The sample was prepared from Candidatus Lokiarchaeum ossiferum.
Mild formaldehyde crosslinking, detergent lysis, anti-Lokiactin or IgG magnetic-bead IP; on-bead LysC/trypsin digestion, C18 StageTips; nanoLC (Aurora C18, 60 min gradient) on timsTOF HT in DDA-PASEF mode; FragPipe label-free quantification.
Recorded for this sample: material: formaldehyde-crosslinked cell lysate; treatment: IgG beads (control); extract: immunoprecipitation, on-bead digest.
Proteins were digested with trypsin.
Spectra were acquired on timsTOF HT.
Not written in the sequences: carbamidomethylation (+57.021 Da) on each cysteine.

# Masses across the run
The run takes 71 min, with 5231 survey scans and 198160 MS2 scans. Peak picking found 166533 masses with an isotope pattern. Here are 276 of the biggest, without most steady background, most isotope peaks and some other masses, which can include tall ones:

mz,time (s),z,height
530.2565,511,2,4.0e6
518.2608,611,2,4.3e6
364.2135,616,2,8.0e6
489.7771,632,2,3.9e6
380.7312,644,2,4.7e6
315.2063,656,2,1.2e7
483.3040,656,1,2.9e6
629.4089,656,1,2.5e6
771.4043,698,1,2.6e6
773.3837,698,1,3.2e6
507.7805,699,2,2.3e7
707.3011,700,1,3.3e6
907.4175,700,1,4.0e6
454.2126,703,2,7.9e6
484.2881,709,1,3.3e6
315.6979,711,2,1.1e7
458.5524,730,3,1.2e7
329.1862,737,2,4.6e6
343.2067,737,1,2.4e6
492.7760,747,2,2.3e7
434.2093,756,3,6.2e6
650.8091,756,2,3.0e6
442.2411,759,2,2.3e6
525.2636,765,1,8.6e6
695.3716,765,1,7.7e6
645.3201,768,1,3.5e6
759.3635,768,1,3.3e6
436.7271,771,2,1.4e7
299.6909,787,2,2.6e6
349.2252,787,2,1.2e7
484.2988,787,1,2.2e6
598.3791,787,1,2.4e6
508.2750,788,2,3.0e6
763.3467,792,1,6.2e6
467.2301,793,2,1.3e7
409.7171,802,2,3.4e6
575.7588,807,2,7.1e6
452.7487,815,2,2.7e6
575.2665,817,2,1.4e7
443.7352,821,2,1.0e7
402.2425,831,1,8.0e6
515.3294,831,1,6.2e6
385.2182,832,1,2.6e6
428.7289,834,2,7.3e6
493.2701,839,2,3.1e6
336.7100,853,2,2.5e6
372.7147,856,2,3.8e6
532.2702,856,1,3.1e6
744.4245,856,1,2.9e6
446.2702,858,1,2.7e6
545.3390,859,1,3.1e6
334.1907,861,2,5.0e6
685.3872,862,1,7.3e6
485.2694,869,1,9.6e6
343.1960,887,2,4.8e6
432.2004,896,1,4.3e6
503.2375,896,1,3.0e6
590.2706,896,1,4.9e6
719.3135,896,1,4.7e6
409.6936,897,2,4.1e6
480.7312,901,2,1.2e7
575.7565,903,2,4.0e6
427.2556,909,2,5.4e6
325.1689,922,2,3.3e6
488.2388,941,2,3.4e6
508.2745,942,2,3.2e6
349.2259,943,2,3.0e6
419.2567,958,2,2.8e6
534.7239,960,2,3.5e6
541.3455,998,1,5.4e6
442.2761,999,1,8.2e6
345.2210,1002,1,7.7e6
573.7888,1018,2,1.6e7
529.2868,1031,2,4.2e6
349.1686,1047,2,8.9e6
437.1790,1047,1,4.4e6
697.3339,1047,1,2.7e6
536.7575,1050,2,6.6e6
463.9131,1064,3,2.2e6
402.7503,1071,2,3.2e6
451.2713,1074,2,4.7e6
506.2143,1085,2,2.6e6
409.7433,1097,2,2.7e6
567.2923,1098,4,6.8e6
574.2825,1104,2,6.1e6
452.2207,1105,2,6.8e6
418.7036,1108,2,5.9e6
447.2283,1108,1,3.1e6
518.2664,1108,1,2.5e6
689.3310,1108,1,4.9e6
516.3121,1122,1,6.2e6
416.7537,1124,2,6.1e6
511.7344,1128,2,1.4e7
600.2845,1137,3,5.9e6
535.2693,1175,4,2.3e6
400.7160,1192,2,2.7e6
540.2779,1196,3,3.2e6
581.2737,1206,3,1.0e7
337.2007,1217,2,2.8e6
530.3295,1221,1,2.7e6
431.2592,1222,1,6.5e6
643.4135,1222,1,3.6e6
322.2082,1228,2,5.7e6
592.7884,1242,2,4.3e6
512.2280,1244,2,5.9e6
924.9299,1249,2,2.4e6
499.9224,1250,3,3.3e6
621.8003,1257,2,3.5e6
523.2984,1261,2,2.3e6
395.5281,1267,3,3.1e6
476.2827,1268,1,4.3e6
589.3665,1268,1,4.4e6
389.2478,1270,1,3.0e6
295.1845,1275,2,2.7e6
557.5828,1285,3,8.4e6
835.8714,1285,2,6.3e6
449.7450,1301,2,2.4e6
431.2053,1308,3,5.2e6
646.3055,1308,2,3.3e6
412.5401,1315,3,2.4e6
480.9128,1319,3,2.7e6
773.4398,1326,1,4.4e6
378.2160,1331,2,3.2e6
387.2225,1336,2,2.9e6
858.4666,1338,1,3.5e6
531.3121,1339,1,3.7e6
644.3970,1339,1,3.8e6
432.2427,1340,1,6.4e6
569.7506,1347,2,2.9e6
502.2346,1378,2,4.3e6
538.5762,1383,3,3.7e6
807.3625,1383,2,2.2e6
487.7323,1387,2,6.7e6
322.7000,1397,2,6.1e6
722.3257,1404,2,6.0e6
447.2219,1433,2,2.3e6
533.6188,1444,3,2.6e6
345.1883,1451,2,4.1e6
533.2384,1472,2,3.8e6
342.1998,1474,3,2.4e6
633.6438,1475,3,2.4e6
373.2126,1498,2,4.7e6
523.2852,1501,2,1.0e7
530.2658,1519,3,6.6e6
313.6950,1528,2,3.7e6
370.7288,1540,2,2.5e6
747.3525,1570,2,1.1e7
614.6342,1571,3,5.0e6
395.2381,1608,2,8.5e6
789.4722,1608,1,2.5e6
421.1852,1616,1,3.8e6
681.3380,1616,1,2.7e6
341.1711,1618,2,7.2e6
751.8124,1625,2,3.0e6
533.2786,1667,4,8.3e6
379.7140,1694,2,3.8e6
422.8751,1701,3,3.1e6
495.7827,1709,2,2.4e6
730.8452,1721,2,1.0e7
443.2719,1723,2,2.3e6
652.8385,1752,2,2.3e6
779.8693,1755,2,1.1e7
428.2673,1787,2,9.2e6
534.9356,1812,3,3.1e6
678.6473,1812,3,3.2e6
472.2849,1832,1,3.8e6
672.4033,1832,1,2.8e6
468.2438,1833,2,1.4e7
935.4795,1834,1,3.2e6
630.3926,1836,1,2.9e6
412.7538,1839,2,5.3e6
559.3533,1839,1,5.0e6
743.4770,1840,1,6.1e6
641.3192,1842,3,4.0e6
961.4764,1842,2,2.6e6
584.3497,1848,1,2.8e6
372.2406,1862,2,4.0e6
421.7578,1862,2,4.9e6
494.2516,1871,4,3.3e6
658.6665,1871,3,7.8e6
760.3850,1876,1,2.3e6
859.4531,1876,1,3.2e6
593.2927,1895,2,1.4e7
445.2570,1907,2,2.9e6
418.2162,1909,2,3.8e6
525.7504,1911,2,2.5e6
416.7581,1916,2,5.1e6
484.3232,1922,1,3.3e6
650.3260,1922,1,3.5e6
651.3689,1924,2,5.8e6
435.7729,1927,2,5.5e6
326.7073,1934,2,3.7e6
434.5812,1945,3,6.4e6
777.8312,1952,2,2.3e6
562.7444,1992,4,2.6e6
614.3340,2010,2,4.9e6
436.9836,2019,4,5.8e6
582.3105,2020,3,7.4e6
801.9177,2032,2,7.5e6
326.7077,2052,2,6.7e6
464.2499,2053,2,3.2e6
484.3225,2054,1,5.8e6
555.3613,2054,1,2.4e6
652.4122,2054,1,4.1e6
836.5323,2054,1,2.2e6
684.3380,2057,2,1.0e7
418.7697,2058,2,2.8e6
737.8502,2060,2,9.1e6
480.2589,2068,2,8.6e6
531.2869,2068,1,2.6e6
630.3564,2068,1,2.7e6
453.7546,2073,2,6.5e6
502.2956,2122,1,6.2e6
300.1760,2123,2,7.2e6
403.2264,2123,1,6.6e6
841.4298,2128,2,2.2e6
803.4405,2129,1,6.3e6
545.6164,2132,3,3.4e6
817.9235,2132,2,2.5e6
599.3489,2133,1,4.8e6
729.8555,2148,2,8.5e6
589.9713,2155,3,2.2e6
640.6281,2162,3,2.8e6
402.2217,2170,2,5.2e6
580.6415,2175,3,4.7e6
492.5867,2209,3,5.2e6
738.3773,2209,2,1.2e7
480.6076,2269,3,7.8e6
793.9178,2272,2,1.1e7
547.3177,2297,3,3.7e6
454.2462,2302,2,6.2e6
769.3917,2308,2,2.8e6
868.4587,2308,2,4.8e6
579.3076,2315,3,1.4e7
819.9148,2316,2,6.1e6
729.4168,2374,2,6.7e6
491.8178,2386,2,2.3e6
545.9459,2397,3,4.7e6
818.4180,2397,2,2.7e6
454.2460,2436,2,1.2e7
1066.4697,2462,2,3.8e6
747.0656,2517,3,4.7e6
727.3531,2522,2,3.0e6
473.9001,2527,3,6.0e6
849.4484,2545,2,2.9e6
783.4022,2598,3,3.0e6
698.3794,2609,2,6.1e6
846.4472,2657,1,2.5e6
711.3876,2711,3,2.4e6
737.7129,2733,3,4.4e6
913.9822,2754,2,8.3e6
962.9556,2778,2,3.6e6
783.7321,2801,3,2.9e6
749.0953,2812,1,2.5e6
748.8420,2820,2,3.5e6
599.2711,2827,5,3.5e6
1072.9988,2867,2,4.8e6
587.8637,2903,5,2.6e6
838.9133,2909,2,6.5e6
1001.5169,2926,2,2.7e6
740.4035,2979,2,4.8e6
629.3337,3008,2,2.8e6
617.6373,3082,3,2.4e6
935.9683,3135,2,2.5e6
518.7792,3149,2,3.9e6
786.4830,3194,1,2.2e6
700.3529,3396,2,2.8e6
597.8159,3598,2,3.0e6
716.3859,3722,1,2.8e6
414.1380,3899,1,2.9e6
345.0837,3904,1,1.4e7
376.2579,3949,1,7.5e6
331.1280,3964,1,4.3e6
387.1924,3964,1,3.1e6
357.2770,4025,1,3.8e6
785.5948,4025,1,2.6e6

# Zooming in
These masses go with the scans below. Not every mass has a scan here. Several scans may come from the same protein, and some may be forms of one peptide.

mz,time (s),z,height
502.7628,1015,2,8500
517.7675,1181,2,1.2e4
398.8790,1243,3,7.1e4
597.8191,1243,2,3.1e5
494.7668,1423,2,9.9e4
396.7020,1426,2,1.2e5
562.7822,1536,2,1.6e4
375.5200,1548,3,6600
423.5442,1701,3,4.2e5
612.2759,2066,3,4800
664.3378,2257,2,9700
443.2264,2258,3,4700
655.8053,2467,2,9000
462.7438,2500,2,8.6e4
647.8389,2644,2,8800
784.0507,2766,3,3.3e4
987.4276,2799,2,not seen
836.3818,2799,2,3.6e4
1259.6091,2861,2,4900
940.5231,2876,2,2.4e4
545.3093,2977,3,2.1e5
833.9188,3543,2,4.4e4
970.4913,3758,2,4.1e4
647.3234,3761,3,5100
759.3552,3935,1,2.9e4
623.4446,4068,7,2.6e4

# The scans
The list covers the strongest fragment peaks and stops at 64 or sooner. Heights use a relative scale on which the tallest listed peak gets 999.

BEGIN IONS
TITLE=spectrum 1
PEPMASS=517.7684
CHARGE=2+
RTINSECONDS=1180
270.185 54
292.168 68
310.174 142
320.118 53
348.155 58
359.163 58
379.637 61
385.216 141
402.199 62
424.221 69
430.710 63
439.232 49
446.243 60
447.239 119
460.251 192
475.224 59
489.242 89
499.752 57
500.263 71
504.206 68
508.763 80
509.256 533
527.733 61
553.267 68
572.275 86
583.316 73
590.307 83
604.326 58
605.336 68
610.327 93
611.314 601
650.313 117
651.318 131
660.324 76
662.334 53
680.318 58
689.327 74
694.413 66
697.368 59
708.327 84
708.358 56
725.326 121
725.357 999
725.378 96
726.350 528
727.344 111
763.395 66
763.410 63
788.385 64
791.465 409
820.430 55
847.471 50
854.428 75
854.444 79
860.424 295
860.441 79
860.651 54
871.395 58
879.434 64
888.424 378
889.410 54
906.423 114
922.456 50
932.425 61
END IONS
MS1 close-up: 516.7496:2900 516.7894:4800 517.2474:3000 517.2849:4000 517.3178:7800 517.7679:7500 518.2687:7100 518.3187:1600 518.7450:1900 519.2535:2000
Labelled peaks: y2 +YK 310.174, y3 +N 424.221, y4 +E 553.267, y5 +P 650.313, y6 +L 763.395, y7++ +R 460.251, b3 +DRL 385.216, b5 +PE 611.314, b6 +N 725.357, b7 +Y 888.424, b6-NH3 708.327, b7-NH3 871.395, a5 583.316, a7 860.424, parent-H2O++ 508.763, parent-NH3++ 509.256, internal PENY 504.206
Proposed peptide: DRLPENYK, high, 99%
From: glycogen phosphorylase (NEF87_001504, A0ABY6HNY2)

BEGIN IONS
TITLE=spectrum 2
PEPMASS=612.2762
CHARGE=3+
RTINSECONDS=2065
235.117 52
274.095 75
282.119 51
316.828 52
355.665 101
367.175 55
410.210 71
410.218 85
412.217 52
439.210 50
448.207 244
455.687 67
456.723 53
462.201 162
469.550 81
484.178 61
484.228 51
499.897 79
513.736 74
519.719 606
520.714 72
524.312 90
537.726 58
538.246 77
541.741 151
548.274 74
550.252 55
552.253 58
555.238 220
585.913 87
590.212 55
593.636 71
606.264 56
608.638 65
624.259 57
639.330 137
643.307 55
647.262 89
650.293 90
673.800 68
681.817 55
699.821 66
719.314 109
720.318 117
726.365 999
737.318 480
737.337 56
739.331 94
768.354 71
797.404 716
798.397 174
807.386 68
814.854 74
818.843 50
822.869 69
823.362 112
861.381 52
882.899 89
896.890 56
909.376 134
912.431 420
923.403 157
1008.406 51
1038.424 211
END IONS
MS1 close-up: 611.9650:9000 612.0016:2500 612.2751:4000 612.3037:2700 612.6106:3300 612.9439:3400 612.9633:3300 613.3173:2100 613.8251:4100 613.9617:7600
Labelled peaks: y4 524.312, y5 +D 639.330, y6 +S 726.365, y7 +A 797.404, y8 +D 912.431, y8++ 456.723, b6 650.293, b7 +S 737.318, b8 +W 923.403, b8++ 462.201, b9 +D 1038.424, b9++ 519.719, b10++ +A 555.238, y8-NH3++ 448.207, y14-H2O++ 822.869, y14-NH3++ 823.362, b7-H2O 719.314, b12-H2O++ 647.262, parent-H2O+++ 606.264, internal HP 235.117, internal TQH 367.175
Proposed peptide: ATQHPDSWDASDLYTK, fairly high, 90%
From: glycogen phosphorylase (NEF87_001504, A0ABY6HNY2)

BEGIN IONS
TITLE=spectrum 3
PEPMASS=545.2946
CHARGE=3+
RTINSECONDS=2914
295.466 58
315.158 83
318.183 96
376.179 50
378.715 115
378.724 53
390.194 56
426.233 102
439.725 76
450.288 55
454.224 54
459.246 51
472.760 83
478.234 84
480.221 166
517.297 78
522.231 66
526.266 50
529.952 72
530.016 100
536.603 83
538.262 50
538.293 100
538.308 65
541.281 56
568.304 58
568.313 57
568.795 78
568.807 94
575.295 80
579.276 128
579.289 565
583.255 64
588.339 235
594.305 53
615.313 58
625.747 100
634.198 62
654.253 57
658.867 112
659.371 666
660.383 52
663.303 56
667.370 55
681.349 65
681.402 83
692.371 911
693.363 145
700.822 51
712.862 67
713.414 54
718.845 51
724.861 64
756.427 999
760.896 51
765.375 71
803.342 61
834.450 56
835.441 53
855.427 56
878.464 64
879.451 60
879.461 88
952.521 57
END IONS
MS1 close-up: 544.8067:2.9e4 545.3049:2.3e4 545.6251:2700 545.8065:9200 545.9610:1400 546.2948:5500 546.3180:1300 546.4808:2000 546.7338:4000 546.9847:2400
Labelled peaks: y4 517.297, y5 +A 588.339, y6 +A 659.371, y7 +P 756.427, y7++ 378.715, b4 480.221, b5 +V 579.289, b6 +L 692.371, b7 +W 878.464, b7++ 439.725
Proposed peptide: DQHVVLWPAALQEK, high, 99%
From: glycine--tRNA ligase (NEF87_004429, A0ABY6HX85)

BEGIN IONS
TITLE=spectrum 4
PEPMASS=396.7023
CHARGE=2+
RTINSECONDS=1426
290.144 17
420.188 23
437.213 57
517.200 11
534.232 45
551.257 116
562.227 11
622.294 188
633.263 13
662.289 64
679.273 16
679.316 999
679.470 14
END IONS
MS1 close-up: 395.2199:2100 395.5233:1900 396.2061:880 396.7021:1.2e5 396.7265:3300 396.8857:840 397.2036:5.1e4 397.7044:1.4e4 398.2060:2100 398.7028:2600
Labelled peaks: y2 +DR 290.144, y3 +F 437.213, y4 +N 551.257, y5 +A 622.294, y6 +G 679.316, y3-NH3 420.188, y4-NH3 534.232, y6-NH3 662.289
Proposed peptide: IGANFDR, high, 99%
From: Tubulin-like protein CetZ (NEF87_000710, A0ABY6HLN7)

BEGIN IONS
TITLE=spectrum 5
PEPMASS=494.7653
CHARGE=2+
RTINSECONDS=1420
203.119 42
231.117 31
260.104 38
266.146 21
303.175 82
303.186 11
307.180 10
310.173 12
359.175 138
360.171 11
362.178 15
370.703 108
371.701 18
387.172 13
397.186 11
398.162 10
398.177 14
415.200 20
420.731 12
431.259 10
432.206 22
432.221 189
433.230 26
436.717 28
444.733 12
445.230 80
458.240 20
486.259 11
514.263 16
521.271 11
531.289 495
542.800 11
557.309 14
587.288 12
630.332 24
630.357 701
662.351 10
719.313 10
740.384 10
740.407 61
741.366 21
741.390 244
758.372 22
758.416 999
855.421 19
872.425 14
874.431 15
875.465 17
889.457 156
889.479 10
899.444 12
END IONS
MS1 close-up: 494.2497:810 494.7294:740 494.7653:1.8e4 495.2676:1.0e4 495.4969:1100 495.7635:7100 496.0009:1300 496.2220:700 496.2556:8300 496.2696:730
Labelled peaks: y2 +QR 303.175, y3 +E 432.221, y4 +V 531.289, y4++ 266.146, y5 +V 630.357, y6 +Q 758.416, y7 +M 889.457, y7++ 445.230, b2 +VM 231.117, b3 +Q 359.175, b4 +V 458.240, b5 +V 557.309, y3-NH3 415.200, y4-NH3 514.263, y6-H2O 740.407, y6-NH3 741.390, y6-H2O++ 370.703, y7-NH3 872.425, y7-NH3++ 436.717, a2 203.119, parent-NH3++ 486.259
Proposed peptide: VMQVVEQR, high, 99%
From: Tubulin-like protein CetZ (NEF87_000710, A0ABY6HLN7)

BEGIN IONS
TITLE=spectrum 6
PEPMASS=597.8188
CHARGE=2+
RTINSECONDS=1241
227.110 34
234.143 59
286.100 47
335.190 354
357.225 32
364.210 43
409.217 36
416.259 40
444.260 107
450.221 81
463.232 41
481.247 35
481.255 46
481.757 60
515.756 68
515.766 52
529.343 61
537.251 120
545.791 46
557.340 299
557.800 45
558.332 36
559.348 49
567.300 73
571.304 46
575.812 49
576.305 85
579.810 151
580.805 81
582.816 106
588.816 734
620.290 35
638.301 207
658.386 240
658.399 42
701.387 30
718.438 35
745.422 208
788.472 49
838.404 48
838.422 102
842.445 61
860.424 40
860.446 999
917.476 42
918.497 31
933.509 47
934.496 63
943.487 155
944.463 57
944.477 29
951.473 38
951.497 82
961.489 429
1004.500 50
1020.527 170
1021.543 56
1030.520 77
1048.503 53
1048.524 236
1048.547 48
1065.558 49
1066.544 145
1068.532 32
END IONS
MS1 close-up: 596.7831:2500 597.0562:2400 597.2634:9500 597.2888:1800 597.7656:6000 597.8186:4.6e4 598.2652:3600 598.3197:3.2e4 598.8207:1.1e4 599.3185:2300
Labelled peaks: y2 +SK 234.143, y3 +T 335.190, y4 +D 450.221, y5 +S 537.251, y6 +T 638.301, y8 +SI 838.422, y9 +I 951.497, b3 +SRI 357.225, b4 +S 444.260, b5 +I 557.340, b6 +T 658.386, b7 +S 745.422, b8 +D 860.446, b9 +T 961.489, b9++ 481.255, b10 +S 1048.524, y6-H2O 620.290, y10-NH3++ 545.791, b2-NH3 227.110, b7-H2O++ 364.210, b8-H2O 842.445, b9-H2O 943.487, b9-NH3 944.463, b10-H2O 1030.520, b10-H2O++ 515.766, a4 416.259, a5 529.343, a10 1020.527, parent-H2O++ 588.816
Proposed peptide: SRISITSDTSK, medium, 75%

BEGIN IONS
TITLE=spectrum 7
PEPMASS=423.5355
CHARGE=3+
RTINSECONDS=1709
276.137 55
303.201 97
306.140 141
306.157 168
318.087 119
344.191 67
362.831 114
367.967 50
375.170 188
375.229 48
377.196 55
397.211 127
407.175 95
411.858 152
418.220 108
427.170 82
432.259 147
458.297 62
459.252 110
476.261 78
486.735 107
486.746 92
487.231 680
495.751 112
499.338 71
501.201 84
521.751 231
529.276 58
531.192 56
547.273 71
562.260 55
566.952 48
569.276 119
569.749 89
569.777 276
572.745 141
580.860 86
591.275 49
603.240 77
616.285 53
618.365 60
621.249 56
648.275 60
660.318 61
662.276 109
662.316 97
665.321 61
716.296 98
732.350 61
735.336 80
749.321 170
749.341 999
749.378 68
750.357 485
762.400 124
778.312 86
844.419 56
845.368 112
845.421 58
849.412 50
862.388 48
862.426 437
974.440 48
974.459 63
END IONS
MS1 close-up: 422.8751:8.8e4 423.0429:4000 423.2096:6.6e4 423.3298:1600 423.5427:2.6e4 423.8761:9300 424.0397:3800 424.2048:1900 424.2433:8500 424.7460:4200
Labelled peaks: y3 +ERK 432.259, y4 +D 547.273, y5 +D 662.316, y6 +S 749.341, y6++ 375.170, y7 +I 862.426, y8++ +Q 495.751, y9++ +F 569.276, b3 +MFQ 407.175, y4-H2O 529.276, y7-H2O 844.419, y8-H2O++ 486.746, y8-NH3++ 487.231, y7-H2O isotope 845.421
Proposed peptide: MFQISDDERK, high, 99%
From: glycogen phosphorylase (NEF87_001504, A0ABY6HNY2)

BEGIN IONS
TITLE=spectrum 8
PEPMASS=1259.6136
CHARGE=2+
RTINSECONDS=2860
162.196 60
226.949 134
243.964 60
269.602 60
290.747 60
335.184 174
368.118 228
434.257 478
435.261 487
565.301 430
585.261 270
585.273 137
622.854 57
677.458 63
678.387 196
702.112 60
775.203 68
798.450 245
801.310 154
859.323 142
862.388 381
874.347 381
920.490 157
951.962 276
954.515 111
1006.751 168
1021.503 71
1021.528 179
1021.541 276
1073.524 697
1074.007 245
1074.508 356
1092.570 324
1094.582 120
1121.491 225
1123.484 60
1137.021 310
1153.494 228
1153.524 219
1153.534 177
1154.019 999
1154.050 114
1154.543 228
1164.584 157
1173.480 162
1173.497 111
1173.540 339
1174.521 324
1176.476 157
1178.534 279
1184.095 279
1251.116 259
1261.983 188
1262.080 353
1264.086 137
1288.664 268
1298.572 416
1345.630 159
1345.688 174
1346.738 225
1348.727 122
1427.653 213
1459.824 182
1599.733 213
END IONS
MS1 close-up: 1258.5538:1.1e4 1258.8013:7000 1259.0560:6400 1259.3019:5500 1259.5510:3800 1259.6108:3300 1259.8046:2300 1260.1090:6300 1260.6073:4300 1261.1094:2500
Labelled peaks: y4 434.257, y5 +M 565.301, y6 +L 678.387, y8 +QN 920.490, y9 +T 1021.541, y10 +A 1092.570, y20++ 1073.524, y21++ +C 1153.524, b5 585.273, b7 +CE 874.347, b10 +GEL 1173.497
Proposed peptide: IVCPDCEGELGPVATQNLMVTSK, high, 99%
From: glycine--tRNA ligase (NEF87_004429, A0ABY6HX85)

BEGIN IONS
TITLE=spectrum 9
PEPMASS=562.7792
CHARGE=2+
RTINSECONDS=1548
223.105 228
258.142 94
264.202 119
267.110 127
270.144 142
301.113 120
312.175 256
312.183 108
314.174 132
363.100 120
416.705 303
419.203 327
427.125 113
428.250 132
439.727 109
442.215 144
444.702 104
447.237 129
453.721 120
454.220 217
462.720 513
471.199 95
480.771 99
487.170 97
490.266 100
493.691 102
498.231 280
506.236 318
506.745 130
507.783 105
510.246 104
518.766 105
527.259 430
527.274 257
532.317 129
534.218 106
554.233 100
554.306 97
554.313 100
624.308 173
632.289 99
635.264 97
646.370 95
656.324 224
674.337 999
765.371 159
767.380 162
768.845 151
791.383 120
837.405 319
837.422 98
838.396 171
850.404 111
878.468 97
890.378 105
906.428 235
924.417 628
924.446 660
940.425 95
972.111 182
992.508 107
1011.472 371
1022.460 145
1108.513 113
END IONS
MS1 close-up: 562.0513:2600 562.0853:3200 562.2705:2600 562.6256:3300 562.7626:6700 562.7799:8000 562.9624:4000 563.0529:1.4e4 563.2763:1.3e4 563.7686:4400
Labelled peaks: y2 +HR 312.175, y4 +NT 527.274, y5 +F 674.337, y6 +Y 837.405, y6++ 419.203, y7 +S 924.446, y7++ 462.720, y8 +S 1011.472, y8++ 506.236, y4-NH3 510.246, y5-H2O 656.324, y7-H2O 906.428, y7-H2O++ 453.721, b3-H2O 270.144
Proposed peptide: LSSYFNTHR, high, 99%
From: glycogen phosphorylase (NEF87_001504, A0ABY6HNY2)

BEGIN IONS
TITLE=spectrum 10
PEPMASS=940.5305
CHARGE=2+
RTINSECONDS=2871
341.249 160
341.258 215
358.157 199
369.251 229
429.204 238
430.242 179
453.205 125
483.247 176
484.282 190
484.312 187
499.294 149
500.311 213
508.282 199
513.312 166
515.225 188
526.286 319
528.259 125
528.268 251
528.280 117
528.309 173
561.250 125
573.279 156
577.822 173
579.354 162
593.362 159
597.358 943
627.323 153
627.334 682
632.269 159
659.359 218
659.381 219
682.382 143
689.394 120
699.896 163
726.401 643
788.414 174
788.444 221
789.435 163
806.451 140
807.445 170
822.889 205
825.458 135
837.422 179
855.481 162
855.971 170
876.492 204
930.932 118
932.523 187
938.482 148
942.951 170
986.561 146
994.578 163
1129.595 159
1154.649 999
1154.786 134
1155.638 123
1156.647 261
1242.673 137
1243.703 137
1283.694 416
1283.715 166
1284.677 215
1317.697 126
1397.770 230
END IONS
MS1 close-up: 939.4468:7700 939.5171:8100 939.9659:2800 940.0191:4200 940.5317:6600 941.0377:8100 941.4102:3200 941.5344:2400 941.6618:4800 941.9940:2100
Labelled peaks: y5 659.381, y6 +E 788.414, y8 +VV 986.561, y10 +PA 1154.649, y10++ 577.822, y11 +E 1283.694, y15++ 855.481, b4 369.251, b5 +D 484.282, b6 +L 597.358, b7 +E 726.401, y4-NH3 528.309, b6-H2O 579.354, b9-H2O 876.492, b13-H2O 1317.697, internal DLE 358.157
Proposed peptide: AVVVDLEPAVVENIREK, high, 99%
From: Tubulin-like protein CetZ (NEF87_000710, A0ABY6HLN7)

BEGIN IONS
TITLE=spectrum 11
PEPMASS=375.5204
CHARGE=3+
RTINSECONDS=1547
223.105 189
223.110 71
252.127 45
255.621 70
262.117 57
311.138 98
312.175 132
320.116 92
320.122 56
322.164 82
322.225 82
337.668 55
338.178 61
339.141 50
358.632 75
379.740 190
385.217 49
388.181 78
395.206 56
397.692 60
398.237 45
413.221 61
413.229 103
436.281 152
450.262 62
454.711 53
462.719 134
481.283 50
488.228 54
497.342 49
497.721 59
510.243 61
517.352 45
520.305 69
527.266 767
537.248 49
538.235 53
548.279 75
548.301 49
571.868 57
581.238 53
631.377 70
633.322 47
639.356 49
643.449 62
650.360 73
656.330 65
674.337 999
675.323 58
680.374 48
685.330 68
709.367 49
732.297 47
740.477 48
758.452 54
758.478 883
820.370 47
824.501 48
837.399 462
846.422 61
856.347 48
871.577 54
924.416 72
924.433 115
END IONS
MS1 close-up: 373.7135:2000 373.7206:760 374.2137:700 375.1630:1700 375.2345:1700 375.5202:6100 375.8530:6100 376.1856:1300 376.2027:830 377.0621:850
Same neutral mass as scan 9, in a different charge state and at about the same time. Shared peaks include that scan's y2, y4, y5, y6, y7 and y7++.
Labelled peaks: y2 +HR 312.175, y3 +T 413.229, y4 +N 527.266, y5 +F 674.337, y5++ 337.668, y6 +Y 837.399, y7 +S 924.433, y7++ 462.719, y4-NH3 510.243, y4-NH3++ 255.621, y5-H2O 656.330, y6-NH3 820.370, y8-NH3++ 497.721, internal FN 262.117, internal YF 311.138
Proposed peptide: LSSYFNTHR, high, 99%
From: glycogen phosphorylase (NEF87_001504, A0ABY6HNY2)

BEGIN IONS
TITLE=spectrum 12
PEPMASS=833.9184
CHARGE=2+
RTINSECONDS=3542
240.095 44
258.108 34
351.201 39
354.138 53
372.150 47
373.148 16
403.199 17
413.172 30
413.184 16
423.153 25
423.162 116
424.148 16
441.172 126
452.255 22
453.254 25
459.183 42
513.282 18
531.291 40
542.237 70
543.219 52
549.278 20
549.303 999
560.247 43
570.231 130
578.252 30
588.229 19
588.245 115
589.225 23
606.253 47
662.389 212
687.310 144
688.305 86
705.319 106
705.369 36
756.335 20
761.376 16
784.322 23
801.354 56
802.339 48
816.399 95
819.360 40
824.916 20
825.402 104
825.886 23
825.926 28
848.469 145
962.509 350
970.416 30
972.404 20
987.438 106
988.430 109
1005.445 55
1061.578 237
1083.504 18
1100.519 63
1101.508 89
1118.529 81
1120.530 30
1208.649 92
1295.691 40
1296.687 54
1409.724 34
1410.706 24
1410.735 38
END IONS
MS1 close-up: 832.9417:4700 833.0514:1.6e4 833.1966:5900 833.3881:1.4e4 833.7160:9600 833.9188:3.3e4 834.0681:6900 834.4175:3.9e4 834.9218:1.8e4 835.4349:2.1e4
Labelled peaks: y3 +GFK 351.201, y4 +T 452.255, y5 +P 549.303, y6 +I 662.389, y7 +W 848.469, y8 +N 962.509, y9 +V 1061.578, y9++ 531.291, y10 +F 1208.649, y11 +S 1295.691, y12 +N 1409.724, y12++ 705.369, b2 +EQ 258.108, b3 +N 372.150, b4 +S 459.183, b5 +F 606.253, b6 +V 705.319, b7 +N 819.360, b8 +W 1005.445, b9 +I 1118.529, b2-H2O 240.095, b3-H2O 354.138, b4-H2O 441.172, b5-H2O 588.245, b5-NH3 589.225, b6-H2O 687.310, b7-H2O 801.354, b7-NH3 802.339, b8-H2O 987.438, b9-H2O 1100.519, b9-NH3 1101.508, parent-H2O++ 824.916, parent-NH3++ 825.402, internal PTGF 403.199, internal VNWI 513.282, y11 isotope 1296.687, y12 isotope 1410.735
Proposed peptide: EQNSFVNWIPTGFK, high, 99%
From: Tubulin-like protein CetZ (NEF87_000710, A0ABY6HLN7)

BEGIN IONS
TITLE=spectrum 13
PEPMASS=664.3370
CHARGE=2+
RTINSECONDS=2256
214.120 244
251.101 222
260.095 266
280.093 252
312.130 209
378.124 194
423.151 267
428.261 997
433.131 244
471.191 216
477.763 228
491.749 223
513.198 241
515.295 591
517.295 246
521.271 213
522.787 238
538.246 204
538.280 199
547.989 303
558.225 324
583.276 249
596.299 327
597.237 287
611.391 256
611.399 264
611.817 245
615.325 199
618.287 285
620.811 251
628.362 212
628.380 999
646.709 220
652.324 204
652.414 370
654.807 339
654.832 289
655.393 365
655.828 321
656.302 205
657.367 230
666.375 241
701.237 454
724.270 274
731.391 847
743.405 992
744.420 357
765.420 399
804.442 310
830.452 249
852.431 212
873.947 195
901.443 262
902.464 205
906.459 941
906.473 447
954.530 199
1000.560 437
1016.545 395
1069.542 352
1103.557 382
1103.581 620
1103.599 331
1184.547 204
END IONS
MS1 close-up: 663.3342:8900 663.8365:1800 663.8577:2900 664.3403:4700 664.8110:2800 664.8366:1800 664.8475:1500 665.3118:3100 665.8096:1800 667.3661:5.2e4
Labelled peaks: y6 731.391, y7 +V 830.452, y8 +W 1016.545, y9 +S 1103.581, y10++ +H 620.811, b3 +SHS 312.130, y10-H2O++ 611.817, parent-NH3++ 655.828
Proposed peptide: SHSWVLLDENK, fairly high, 90%
From: glycogen phosphorylase (NEF87_001504, A0ABY6HNY2)

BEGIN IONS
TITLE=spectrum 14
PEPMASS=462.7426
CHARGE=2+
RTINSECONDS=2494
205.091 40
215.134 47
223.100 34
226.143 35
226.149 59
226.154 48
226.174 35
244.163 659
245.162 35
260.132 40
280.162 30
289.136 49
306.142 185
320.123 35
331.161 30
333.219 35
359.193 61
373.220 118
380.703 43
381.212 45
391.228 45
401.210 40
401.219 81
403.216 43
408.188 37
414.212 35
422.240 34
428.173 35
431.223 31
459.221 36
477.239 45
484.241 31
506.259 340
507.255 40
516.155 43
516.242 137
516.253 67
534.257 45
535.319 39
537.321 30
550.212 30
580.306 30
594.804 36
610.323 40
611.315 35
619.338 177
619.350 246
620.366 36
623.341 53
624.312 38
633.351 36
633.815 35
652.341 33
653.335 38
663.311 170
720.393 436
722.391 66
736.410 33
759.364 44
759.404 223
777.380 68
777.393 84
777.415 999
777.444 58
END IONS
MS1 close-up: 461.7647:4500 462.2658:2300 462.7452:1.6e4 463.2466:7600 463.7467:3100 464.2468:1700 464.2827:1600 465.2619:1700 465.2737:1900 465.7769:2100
Labelled peaks: y2 +PK 244.163, y3 +D 359.193, y4 +F 506.259, y5 +L 619.350, y6 +T 720.393, y7 +G 777.415, b3 +FGT 306.142, y2-H2O 226.154, y7-H2O 759.404, y7-NH3++ 380.703, b4-H2O 401.219, b6-H2O 663.311
Proposed peptide: FGTLFDPK, high, 99%
From: Tubulin-like protein CetZ (NEF87_000710, A0ABY6HLN7)

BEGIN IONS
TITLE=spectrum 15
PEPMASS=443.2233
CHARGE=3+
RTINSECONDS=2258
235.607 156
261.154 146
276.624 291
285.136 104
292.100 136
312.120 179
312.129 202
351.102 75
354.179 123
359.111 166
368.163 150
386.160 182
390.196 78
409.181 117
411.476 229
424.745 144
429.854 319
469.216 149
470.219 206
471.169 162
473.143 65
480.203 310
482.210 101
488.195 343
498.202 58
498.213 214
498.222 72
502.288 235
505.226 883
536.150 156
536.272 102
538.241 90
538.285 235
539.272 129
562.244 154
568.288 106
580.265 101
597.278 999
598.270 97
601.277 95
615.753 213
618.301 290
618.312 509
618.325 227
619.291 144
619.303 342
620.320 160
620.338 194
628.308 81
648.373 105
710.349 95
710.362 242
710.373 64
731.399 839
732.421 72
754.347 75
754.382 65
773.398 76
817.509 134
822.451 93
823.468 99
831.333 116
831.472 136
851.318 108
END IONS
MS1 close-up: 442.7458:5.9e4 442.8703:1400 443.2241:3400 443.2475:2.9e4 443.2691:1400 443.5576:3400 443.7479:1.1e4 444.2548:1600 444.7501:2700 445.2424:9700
Labelled peaks: y2 +NK 261.154, y3 +E 390.196, y4 +D 505.226, y5 +L 618.312, y6 +L 731.399, b3 +SHS 312.129, b4 +W 498.213, b5 +V 597.278, b6 +L 710.362, y4-NH3 488.195, y5-NH3 601.277, b4-H2O 480.203, a4 470.219
Proposed peptide: SHSWVLLDENK, high, 99%
From: glycogen phosphorylase (NEF87_001504, A0ABY6HNY2)

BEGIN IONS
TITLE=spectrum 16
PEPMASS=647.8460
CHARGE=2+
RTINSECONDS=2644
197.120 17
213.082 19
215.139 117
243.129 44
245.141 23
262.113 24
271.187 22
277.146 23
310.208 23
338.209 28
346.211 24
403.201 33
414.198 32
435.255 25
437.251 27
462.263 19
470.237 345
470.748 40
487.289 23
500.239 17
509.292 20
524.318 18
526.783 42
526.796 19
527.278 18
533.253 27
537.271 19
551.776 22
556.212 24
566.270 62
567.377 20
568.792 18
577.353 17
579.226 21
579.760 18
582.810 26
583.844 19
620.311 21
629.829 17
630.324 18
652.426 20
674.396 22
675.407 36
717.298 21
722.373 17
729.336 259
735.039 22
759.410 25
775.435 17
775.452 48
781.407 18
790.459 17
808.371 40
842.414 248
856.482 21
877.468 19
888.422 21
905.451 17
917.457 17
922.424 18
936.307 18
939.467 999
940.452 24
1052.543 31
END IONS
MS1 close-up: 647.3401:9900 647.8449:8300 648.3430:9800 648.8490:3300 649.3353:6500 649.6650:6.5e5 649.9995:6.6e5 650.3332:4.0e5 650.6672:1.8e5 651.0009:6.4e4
Labelled peaks: y3 +NNR 403.201, y4 +Y 566.270, y5 +Y 729.336, y6 +L 842.414, y7 +P 939.467, y7++ 470.237, y8 +I 1052.543, y8++ 526.783, b2 +EI 243.129, y7-NH3 922.424, b3-H2O 338.209, b4-H2O 435.255, a2 215.139, internal IPLY 487.289, internal PLYY 537.271
Proposed peptide: EIIPLYYNNR, high, 99%
From: glycogen phosphorylase (NEF87_001504, A0ABY6HNY2)

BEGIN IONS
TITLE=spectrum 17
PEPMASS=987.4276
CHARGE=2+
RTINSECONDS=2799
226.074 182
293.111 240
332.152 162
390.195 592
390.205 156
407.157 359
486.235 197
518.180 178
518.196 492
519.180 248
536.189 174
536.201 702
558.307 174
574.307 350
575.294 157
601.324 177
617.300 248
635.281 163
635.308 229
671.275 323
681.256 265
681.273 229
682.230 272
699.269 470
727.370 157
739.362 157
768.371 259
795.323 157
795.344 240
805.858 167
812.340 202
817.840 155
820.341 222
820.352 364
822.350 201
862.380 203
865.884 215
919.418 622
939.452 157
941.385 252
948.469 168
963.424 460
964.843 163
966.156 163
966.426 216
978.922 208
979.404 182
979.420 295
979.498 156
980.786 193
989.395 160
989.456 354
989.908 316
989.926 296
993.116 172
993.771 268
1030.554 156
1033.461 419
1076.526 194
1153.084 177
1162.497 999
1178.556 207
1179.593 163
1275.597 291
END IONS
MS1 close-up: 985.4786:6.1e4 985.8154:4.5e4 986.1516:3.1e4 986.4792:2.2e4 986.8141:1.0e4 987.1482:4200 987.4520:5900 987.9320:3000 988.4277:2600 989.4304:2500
Labelled peaks: y3 +DQK 390.195, y6 +EDW 820.352, y7 +V 919.418, y8 +N 1033.461, y9 +E 1162.497, y10 +I 1275.597, y13++ +YEY 865.884, b3 +ENY 407.157, b4 +E 536.201, b5 +Y 699.269, b6 +I 812.340, b7 +E 941.385, b4-H2O 518.180, b4-NH3 519.180, b5-H2O 681.256, b5-NH3 682.230, b6-NH3 795.323, parent-NH3++ 978.922, parent-NH3++ isotope 979.420
Proposed peptide: ENYEYIENVEDWDQK, high, 99%
From: Class I SAM-dependent methyltransferase (NEF87_004325, A0ABY6HWZ0)

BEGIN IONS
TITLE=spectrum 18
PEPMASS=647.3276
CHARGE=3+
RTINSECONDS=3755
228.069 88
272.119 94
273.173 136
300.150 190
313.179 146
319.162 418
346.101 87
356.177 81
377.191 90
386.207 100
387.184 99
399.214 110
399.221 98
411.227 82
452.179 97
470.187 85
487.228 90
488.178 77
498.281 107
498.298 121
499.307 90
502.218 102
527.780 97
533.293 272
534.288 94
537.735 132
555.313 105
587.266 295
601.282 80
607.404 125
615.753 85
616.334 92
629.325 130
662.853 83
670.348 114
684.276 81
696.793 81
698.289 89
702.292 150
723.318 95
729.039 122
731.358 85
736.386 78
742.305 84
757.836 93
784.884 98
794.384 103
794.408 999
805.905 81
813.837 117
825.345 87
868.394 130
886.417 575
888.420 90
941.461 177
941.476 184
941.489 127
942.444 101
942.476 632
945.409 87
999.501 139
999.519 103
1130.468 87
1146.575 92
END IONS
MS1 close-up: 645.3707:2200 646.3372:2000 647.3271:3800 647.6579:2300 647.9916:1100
Labelled peaks: y3 +GDK 319.162, y5 +TI 533.293, y7 +FN 794.408, y8 +F 941.476, y9++ +I 527.780, b3 +AID 300.150, b4 +V 399.221, b5 +V 498.298, b6 +G 555.313, b7 +D 670.348, b9 +TD 886.417, b10 +I 999.501, b11 +F 1146.575, y6-H2O 629.325, b9-H2O 868.394, internal NTIG 386.207
Proposed peptide: AIDVVGDTDIFFNTIGDK, high, 99%
From: Tubulin-like protein CetZ (NEF87_000710, A0ABY6HLN7)

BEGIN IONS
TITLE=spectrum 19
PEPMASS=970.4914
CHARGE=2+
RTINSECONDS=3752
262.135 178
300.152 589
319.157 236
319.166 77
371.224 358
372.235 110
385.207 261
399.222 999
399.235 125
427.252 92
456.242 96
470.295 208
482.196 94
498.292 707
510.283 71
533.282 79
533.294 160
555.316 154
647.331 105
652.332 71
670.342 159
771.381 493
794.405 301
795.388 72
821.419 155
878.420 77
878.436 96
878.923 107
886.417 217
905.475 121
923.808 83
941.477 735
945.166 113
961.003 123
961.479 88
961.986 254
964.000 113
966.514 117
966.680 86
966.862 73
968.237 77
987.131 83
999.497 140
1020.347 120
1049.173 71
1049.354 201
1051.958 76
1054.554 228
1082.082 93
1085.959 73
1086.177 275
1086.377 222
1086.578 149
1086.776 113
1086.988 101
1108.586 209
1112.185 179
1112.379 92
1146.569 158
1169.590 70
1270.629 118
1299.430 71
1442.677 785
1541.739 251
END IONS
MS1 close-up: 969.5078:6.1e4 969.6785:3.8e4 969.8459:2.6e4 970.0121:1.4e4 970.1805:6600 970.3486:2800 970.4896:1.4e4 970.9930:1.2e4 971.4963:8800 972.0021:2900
The same neutral mass as scan 18, at another charge and at about the same time. Recurring here: that scan's b7, b9, b10, b11, y3, y5, y7 and y8.
Labelled peaks: y2 +DK 262.135, y3 +G 319.157, y5 +TI 533.294, y6 +N 647.331, y7 +F 794.405, y8 +F 941.477, y9 +I 1054.554, y10 +D 1169.590, y11 +T 1270.629, y13 +GD 1442.677, y14 +V 1541.739, y16++ +DV 878.420, b3 +AID 300.152, b4 +V 399.222, b5 +V 498.292, b6 +G 555.316, b7 +D 670.342, b8 +T 771.381, b9 +D 886.417, b10 +I 999.497, b11 +F 1146.569, b7-H2O 652.332, a5 470.295, parent-H2O++ 961.479, parent-NH3++ 961.986, internal IDVV 427.252, y16++ isotope 878.923
Proposed peptide: AIDVVGDTDIFFNTIGDK, high, 99%
From: Tubulin-like protein CetZ (NEF87_000710, A0ABY6HLN7)

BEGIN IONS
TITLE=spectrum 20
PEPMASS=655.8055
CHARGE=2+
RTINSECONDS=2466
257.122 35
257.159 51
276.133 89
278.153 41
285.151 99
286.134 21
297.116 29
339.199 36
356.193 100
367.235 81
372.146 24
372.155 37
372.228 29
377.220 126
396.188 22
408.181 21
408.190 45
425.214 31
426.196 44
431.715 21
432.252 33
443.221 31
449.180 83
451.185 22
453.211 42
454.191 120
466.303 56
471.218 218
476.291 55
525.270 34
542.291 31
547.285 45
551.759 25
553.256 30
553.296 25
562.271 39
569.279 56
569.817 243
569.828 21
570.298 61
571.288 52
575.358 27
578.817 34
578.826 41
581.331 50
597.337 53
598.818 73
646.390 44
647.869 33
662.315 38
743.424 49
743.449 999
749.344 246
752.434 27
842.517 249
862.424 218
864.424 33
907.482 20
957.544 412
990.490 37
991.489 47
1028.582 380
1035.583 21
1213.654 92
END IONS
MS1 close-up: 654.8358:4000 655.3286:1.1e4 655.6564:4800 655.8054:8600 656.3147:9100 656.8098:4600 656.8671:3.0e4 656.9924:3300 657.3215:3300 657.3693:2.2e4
Compared with scan 7, this peptide measures about 42.01 Da heavier. Recurring here: scan 7's y3, y4, y5, y6, y7 and y9++. Shifted by that mass: scan 7's b3 to 449.180.
Labelled peaks: y3 +ERK 432.252, y4 +D 547.285, y5 +D 662.315, y6 +S 749.344, y7 +I 862.424, y7++ 431.715, y8 +Q 990.490, y9++ +F 569.279, b3 +[Acetyl]-MFQ 449.180, b4 +I 562.271
Proposed peptide: [Acetyl]-MFQISDDERK, fairly high, 90%
From: glycogen phosphorylase (NEF87_001504, A0ABY6HNY2)

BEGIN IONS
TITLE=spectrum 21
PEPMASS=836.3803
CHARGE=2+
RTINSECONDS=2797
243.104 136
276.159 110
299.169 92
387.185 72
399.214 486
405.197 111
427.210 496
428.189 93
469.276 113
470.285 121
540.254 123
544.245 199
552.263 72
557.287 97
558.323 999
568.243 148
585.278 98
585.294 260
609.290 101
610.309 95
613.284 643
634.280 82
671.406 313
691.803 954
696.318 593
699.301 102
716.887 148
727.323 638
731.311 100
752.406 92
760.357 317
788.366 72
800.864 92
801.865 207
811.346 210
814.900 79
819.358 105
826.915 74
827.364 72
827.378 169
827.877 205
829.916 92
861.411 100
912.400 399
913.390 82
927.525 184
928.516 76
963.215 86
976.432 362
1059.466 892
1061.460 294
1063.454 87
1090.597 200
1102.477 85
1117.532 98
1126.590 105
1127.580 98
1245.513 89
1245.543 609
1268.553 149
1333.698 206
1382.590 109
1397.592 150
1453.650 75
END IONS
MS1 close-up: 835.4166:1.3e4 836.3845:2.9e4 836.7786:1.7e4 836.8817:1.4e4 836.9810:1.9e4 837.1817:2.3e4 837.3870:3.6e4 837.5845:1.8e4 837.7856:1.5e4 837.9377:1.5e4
Labelled peaks: y2 +EK 276.159, y3 +E 405.197, y4 +F 552.263, y5 +G 609.290, y6 +S 696.318, y7 +D 811.346, y8 +T 912.400, y9 +F 1059.466, y10 +W 1245.543, y11 +H 1382.590, y11++ 691.803, y12 +A 1453.650, y12++ 727.323, y13++ +F 800.864, b4 427.210, b5 +W 613.284, b6 +F 760.357, b7 +T 861.411, b8 +D 976.432, b9 +S 1063.454, b11++ +GF 634.280, y3-H2O 387.185, b10-H2O 1102.477, a4 399.214, a5 585.294, parent-H2O++ 827.364, parent-NH3++ 827.877
Proposed peptide: AFAHWFTDSGFEEK, high, 99%
From: Tubulin-like protein CetZ (NEF87_000710, A0ABY6HLN7)

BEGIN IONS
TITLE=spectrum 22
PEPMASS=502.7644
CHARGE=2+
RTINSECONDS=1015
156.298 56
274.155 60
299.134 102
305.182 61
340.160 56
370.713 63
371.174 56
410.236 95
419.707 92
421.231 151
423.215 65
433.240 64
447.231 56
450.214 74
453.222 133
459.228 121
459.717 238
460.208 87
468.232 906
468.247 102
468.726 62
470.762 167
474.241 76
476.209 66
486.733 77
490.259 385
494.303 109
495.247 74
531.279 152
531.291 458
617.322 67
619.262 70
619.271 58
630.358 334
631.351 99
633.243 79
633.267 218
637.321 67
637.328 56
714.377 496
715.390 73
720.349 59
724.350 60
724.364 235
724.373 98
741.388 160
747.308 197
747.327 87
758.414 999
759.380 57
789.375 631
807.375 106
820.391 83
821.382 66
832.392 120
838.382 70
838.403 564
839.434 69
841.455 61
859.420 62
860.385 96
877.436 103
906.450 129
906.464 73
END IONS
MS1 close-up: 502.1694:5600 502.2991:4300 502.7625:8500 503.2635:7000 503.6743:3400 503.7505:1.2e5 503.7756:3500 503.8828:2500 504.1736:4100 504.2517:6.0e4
Relative to scan 5, the neutral mass is about 16.00 Da heavier. The peaks in common include that scan's y4, y5 and y6. Moved by the same mass, divided by the ion's charge: scan 5's b4 to 474.241, y7++ to 453.222.
Labelled peaks: y4 531.291, y5 +V 630.358, y6 +Q 758.414, y7++ +M[Oxidation] 453.222, b4 474.241, y6-NH3 741.388, y6-H2O++ 370.713, y7-CH4SO 841.455, y7-CH4SO++ 421.231, parent-CH4SO++ 470.762
Proposed peptide: VM[Oxidation]QVVEQR, fairly high, 95%
From: Tubulin-like protein CetZ (NEF87_000710, A0ABY6HLN7)

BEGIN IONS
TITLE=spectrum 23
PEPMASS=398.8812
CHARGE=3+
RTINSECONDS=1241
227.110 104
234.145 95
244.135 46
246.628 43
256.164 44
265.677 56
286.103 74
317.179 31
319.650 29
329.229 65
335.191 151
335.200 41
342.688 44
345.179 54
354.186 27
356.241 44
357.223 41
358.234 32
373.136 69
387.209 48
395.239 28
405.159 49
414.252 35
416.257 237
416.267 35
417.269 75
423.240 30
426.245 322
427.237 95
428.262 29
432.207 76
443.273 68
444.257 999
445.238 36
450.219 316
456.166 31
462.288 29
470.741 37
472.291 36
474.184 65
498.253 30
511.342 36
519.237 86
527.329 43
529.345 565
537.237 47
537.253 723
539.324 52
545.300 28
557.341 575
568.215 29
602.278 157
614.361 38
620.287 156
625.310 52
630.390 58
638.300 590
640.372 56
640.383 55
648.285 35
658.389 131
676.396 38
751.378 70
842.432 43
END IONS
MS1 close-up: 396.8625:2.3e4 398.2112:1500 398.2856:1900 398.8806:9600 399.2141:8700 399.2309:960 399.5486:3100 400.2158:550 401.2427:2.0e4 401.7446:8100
Labelled peaks: y2 +SK 234.145, y3 +T 335.191, y4 +D 450.219, y5 +S 537.253, y6 +T 638.300, y6++ 319.650, y7 +I 751.378, b3 +SRI 357.223, b4 +S 444.257, b5 +I 557.341, b6 +T 658.389, y3-H2O 317.179, y4-H2O 432.207, y5-H2O 519.237, y6-H2O 620.287, y10-H2O++ 545.300, b2-NH3 227.110, b4-H2O 426.245, b5-H2O 539.324, b6-H2O 640.383, b8-H2O 842.432, a3 329.229, a5 529.345, a6 630.390, internal TSDT 405.159
Proposed peptide: SRISITSDTSK, medium, 75%

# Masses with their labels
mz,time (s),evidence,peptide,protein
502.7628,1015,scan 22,VM[Oxidation]QVVEQR,Tubulin-like protein CetZ (A0ABY6HLN7)
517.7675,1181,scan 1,DRLPENYK,glycogen phosphorylase (A0ABY6HNY2)
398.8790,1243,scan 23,SRISITSDTSK (uncertain),-
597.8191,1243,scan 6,SRISITSDTSK (uncertain),-
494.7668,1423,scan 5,VMQVVEQR,Tubulin-like protein CetZ (A0ABY6HLN7)
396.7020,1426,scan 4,IGANFDR,Tubulin-like protein CetZ (A0ABY6HLN7)
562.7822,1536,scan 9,LSSYFNTHR,glycogen phosphorylase (A0ABY6HNY2)
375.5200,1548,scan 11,LSSYFNTHR,glycogen phosphorylase (A0ABY6HNY2)
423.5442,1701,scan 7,MFQISDDERK,glycogen phosphorylase (A0ABY6HNY2)
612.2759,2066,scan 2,ATQHPDSWDASDLYTK,glycogen phosphorylase (A0ABY6HNY2)
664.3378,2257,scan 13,SHSWVLLDENK,glycogen phosphorylase (A0ABY6HNY2)
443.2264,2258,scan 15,SHSWVLLDENK,glycogen phosphorylase (A0ABY6HNY2)
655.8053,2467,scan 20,[Acetyl]-MFQISDDERK,glycogen phosphorylase (A0ABY6HNY2)
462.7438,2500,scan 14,FGTLFDPK,Tubulin-like protein CetZ (A0ABY6HLN7)
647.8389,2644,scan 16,EIIPLYYNNR,glycogen phosphorylase (A0ABY6HNY2)
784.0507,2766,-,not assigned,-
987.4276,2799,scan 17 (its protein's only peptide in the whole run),ENYEYIENVEDWDQK,Class I SAM-dependent methyltransferase (A0ABY6HWZ0) (rests on one peptide)
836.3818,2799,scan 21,AFAHWFTDSGFEEK,Tubulin-like protein CetZ (A0ABY6HLN7)
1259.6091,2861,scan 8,IVCPDCEGELGPVATQNLMVTSK,glycine--tRNA ligase (A0ABY6HX85)
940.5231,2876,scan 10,AVVVDLEPAVVENIREK,Tubulin-like protein CetZ (A0ABY6HLN7)
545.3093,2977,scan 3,DQHVVLWPAALQEK,glycine--tRNA ligase (A0ABY6HX85)
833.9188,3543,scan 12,EQNSFVNWIPTGFK,Tubulin-like protein CetZ (A0ABY6HLN7)
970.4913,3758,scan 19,AIDVVGDTDIFFNTIGDK,Tubulin-like protein CetZ (A0ABY6HLN7)
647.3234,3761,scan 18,AIDVVGDTDIFFNTIGDK,Tubulin-like protein CetZ (A0ABY6HLN7)
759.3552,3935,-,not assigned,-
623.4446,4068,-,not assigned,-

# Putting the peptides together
- Scans 1, 2, 7, 9, 11, 13, 15, 16 and 20: 6 peptides of glycogen phosphorylase (NEF87_001504, A0ABY6HNY2). These scans cover residues 1-10, 228-235, 339-349, 496-511, 515-524 and 537-545 of its 569 residues.
- Scans 3 and 8: 2 peptides of glycine--tRNA ligase (NEF87_004429, A0ABY6HX85). These scans cover residues 134-156 and 241-254 of its 516 residues.
- Scans 4, 5, 10, 12, 14, 18, 19, 21 and 22: 7 peptides of Tubulin-like protein CetZ (NEF87_000710, A0ABY6HLN7). These scans cover residues 38-55, 60-84, 112-119, 331-344, 375-381 and 387-400 of its 423 residues.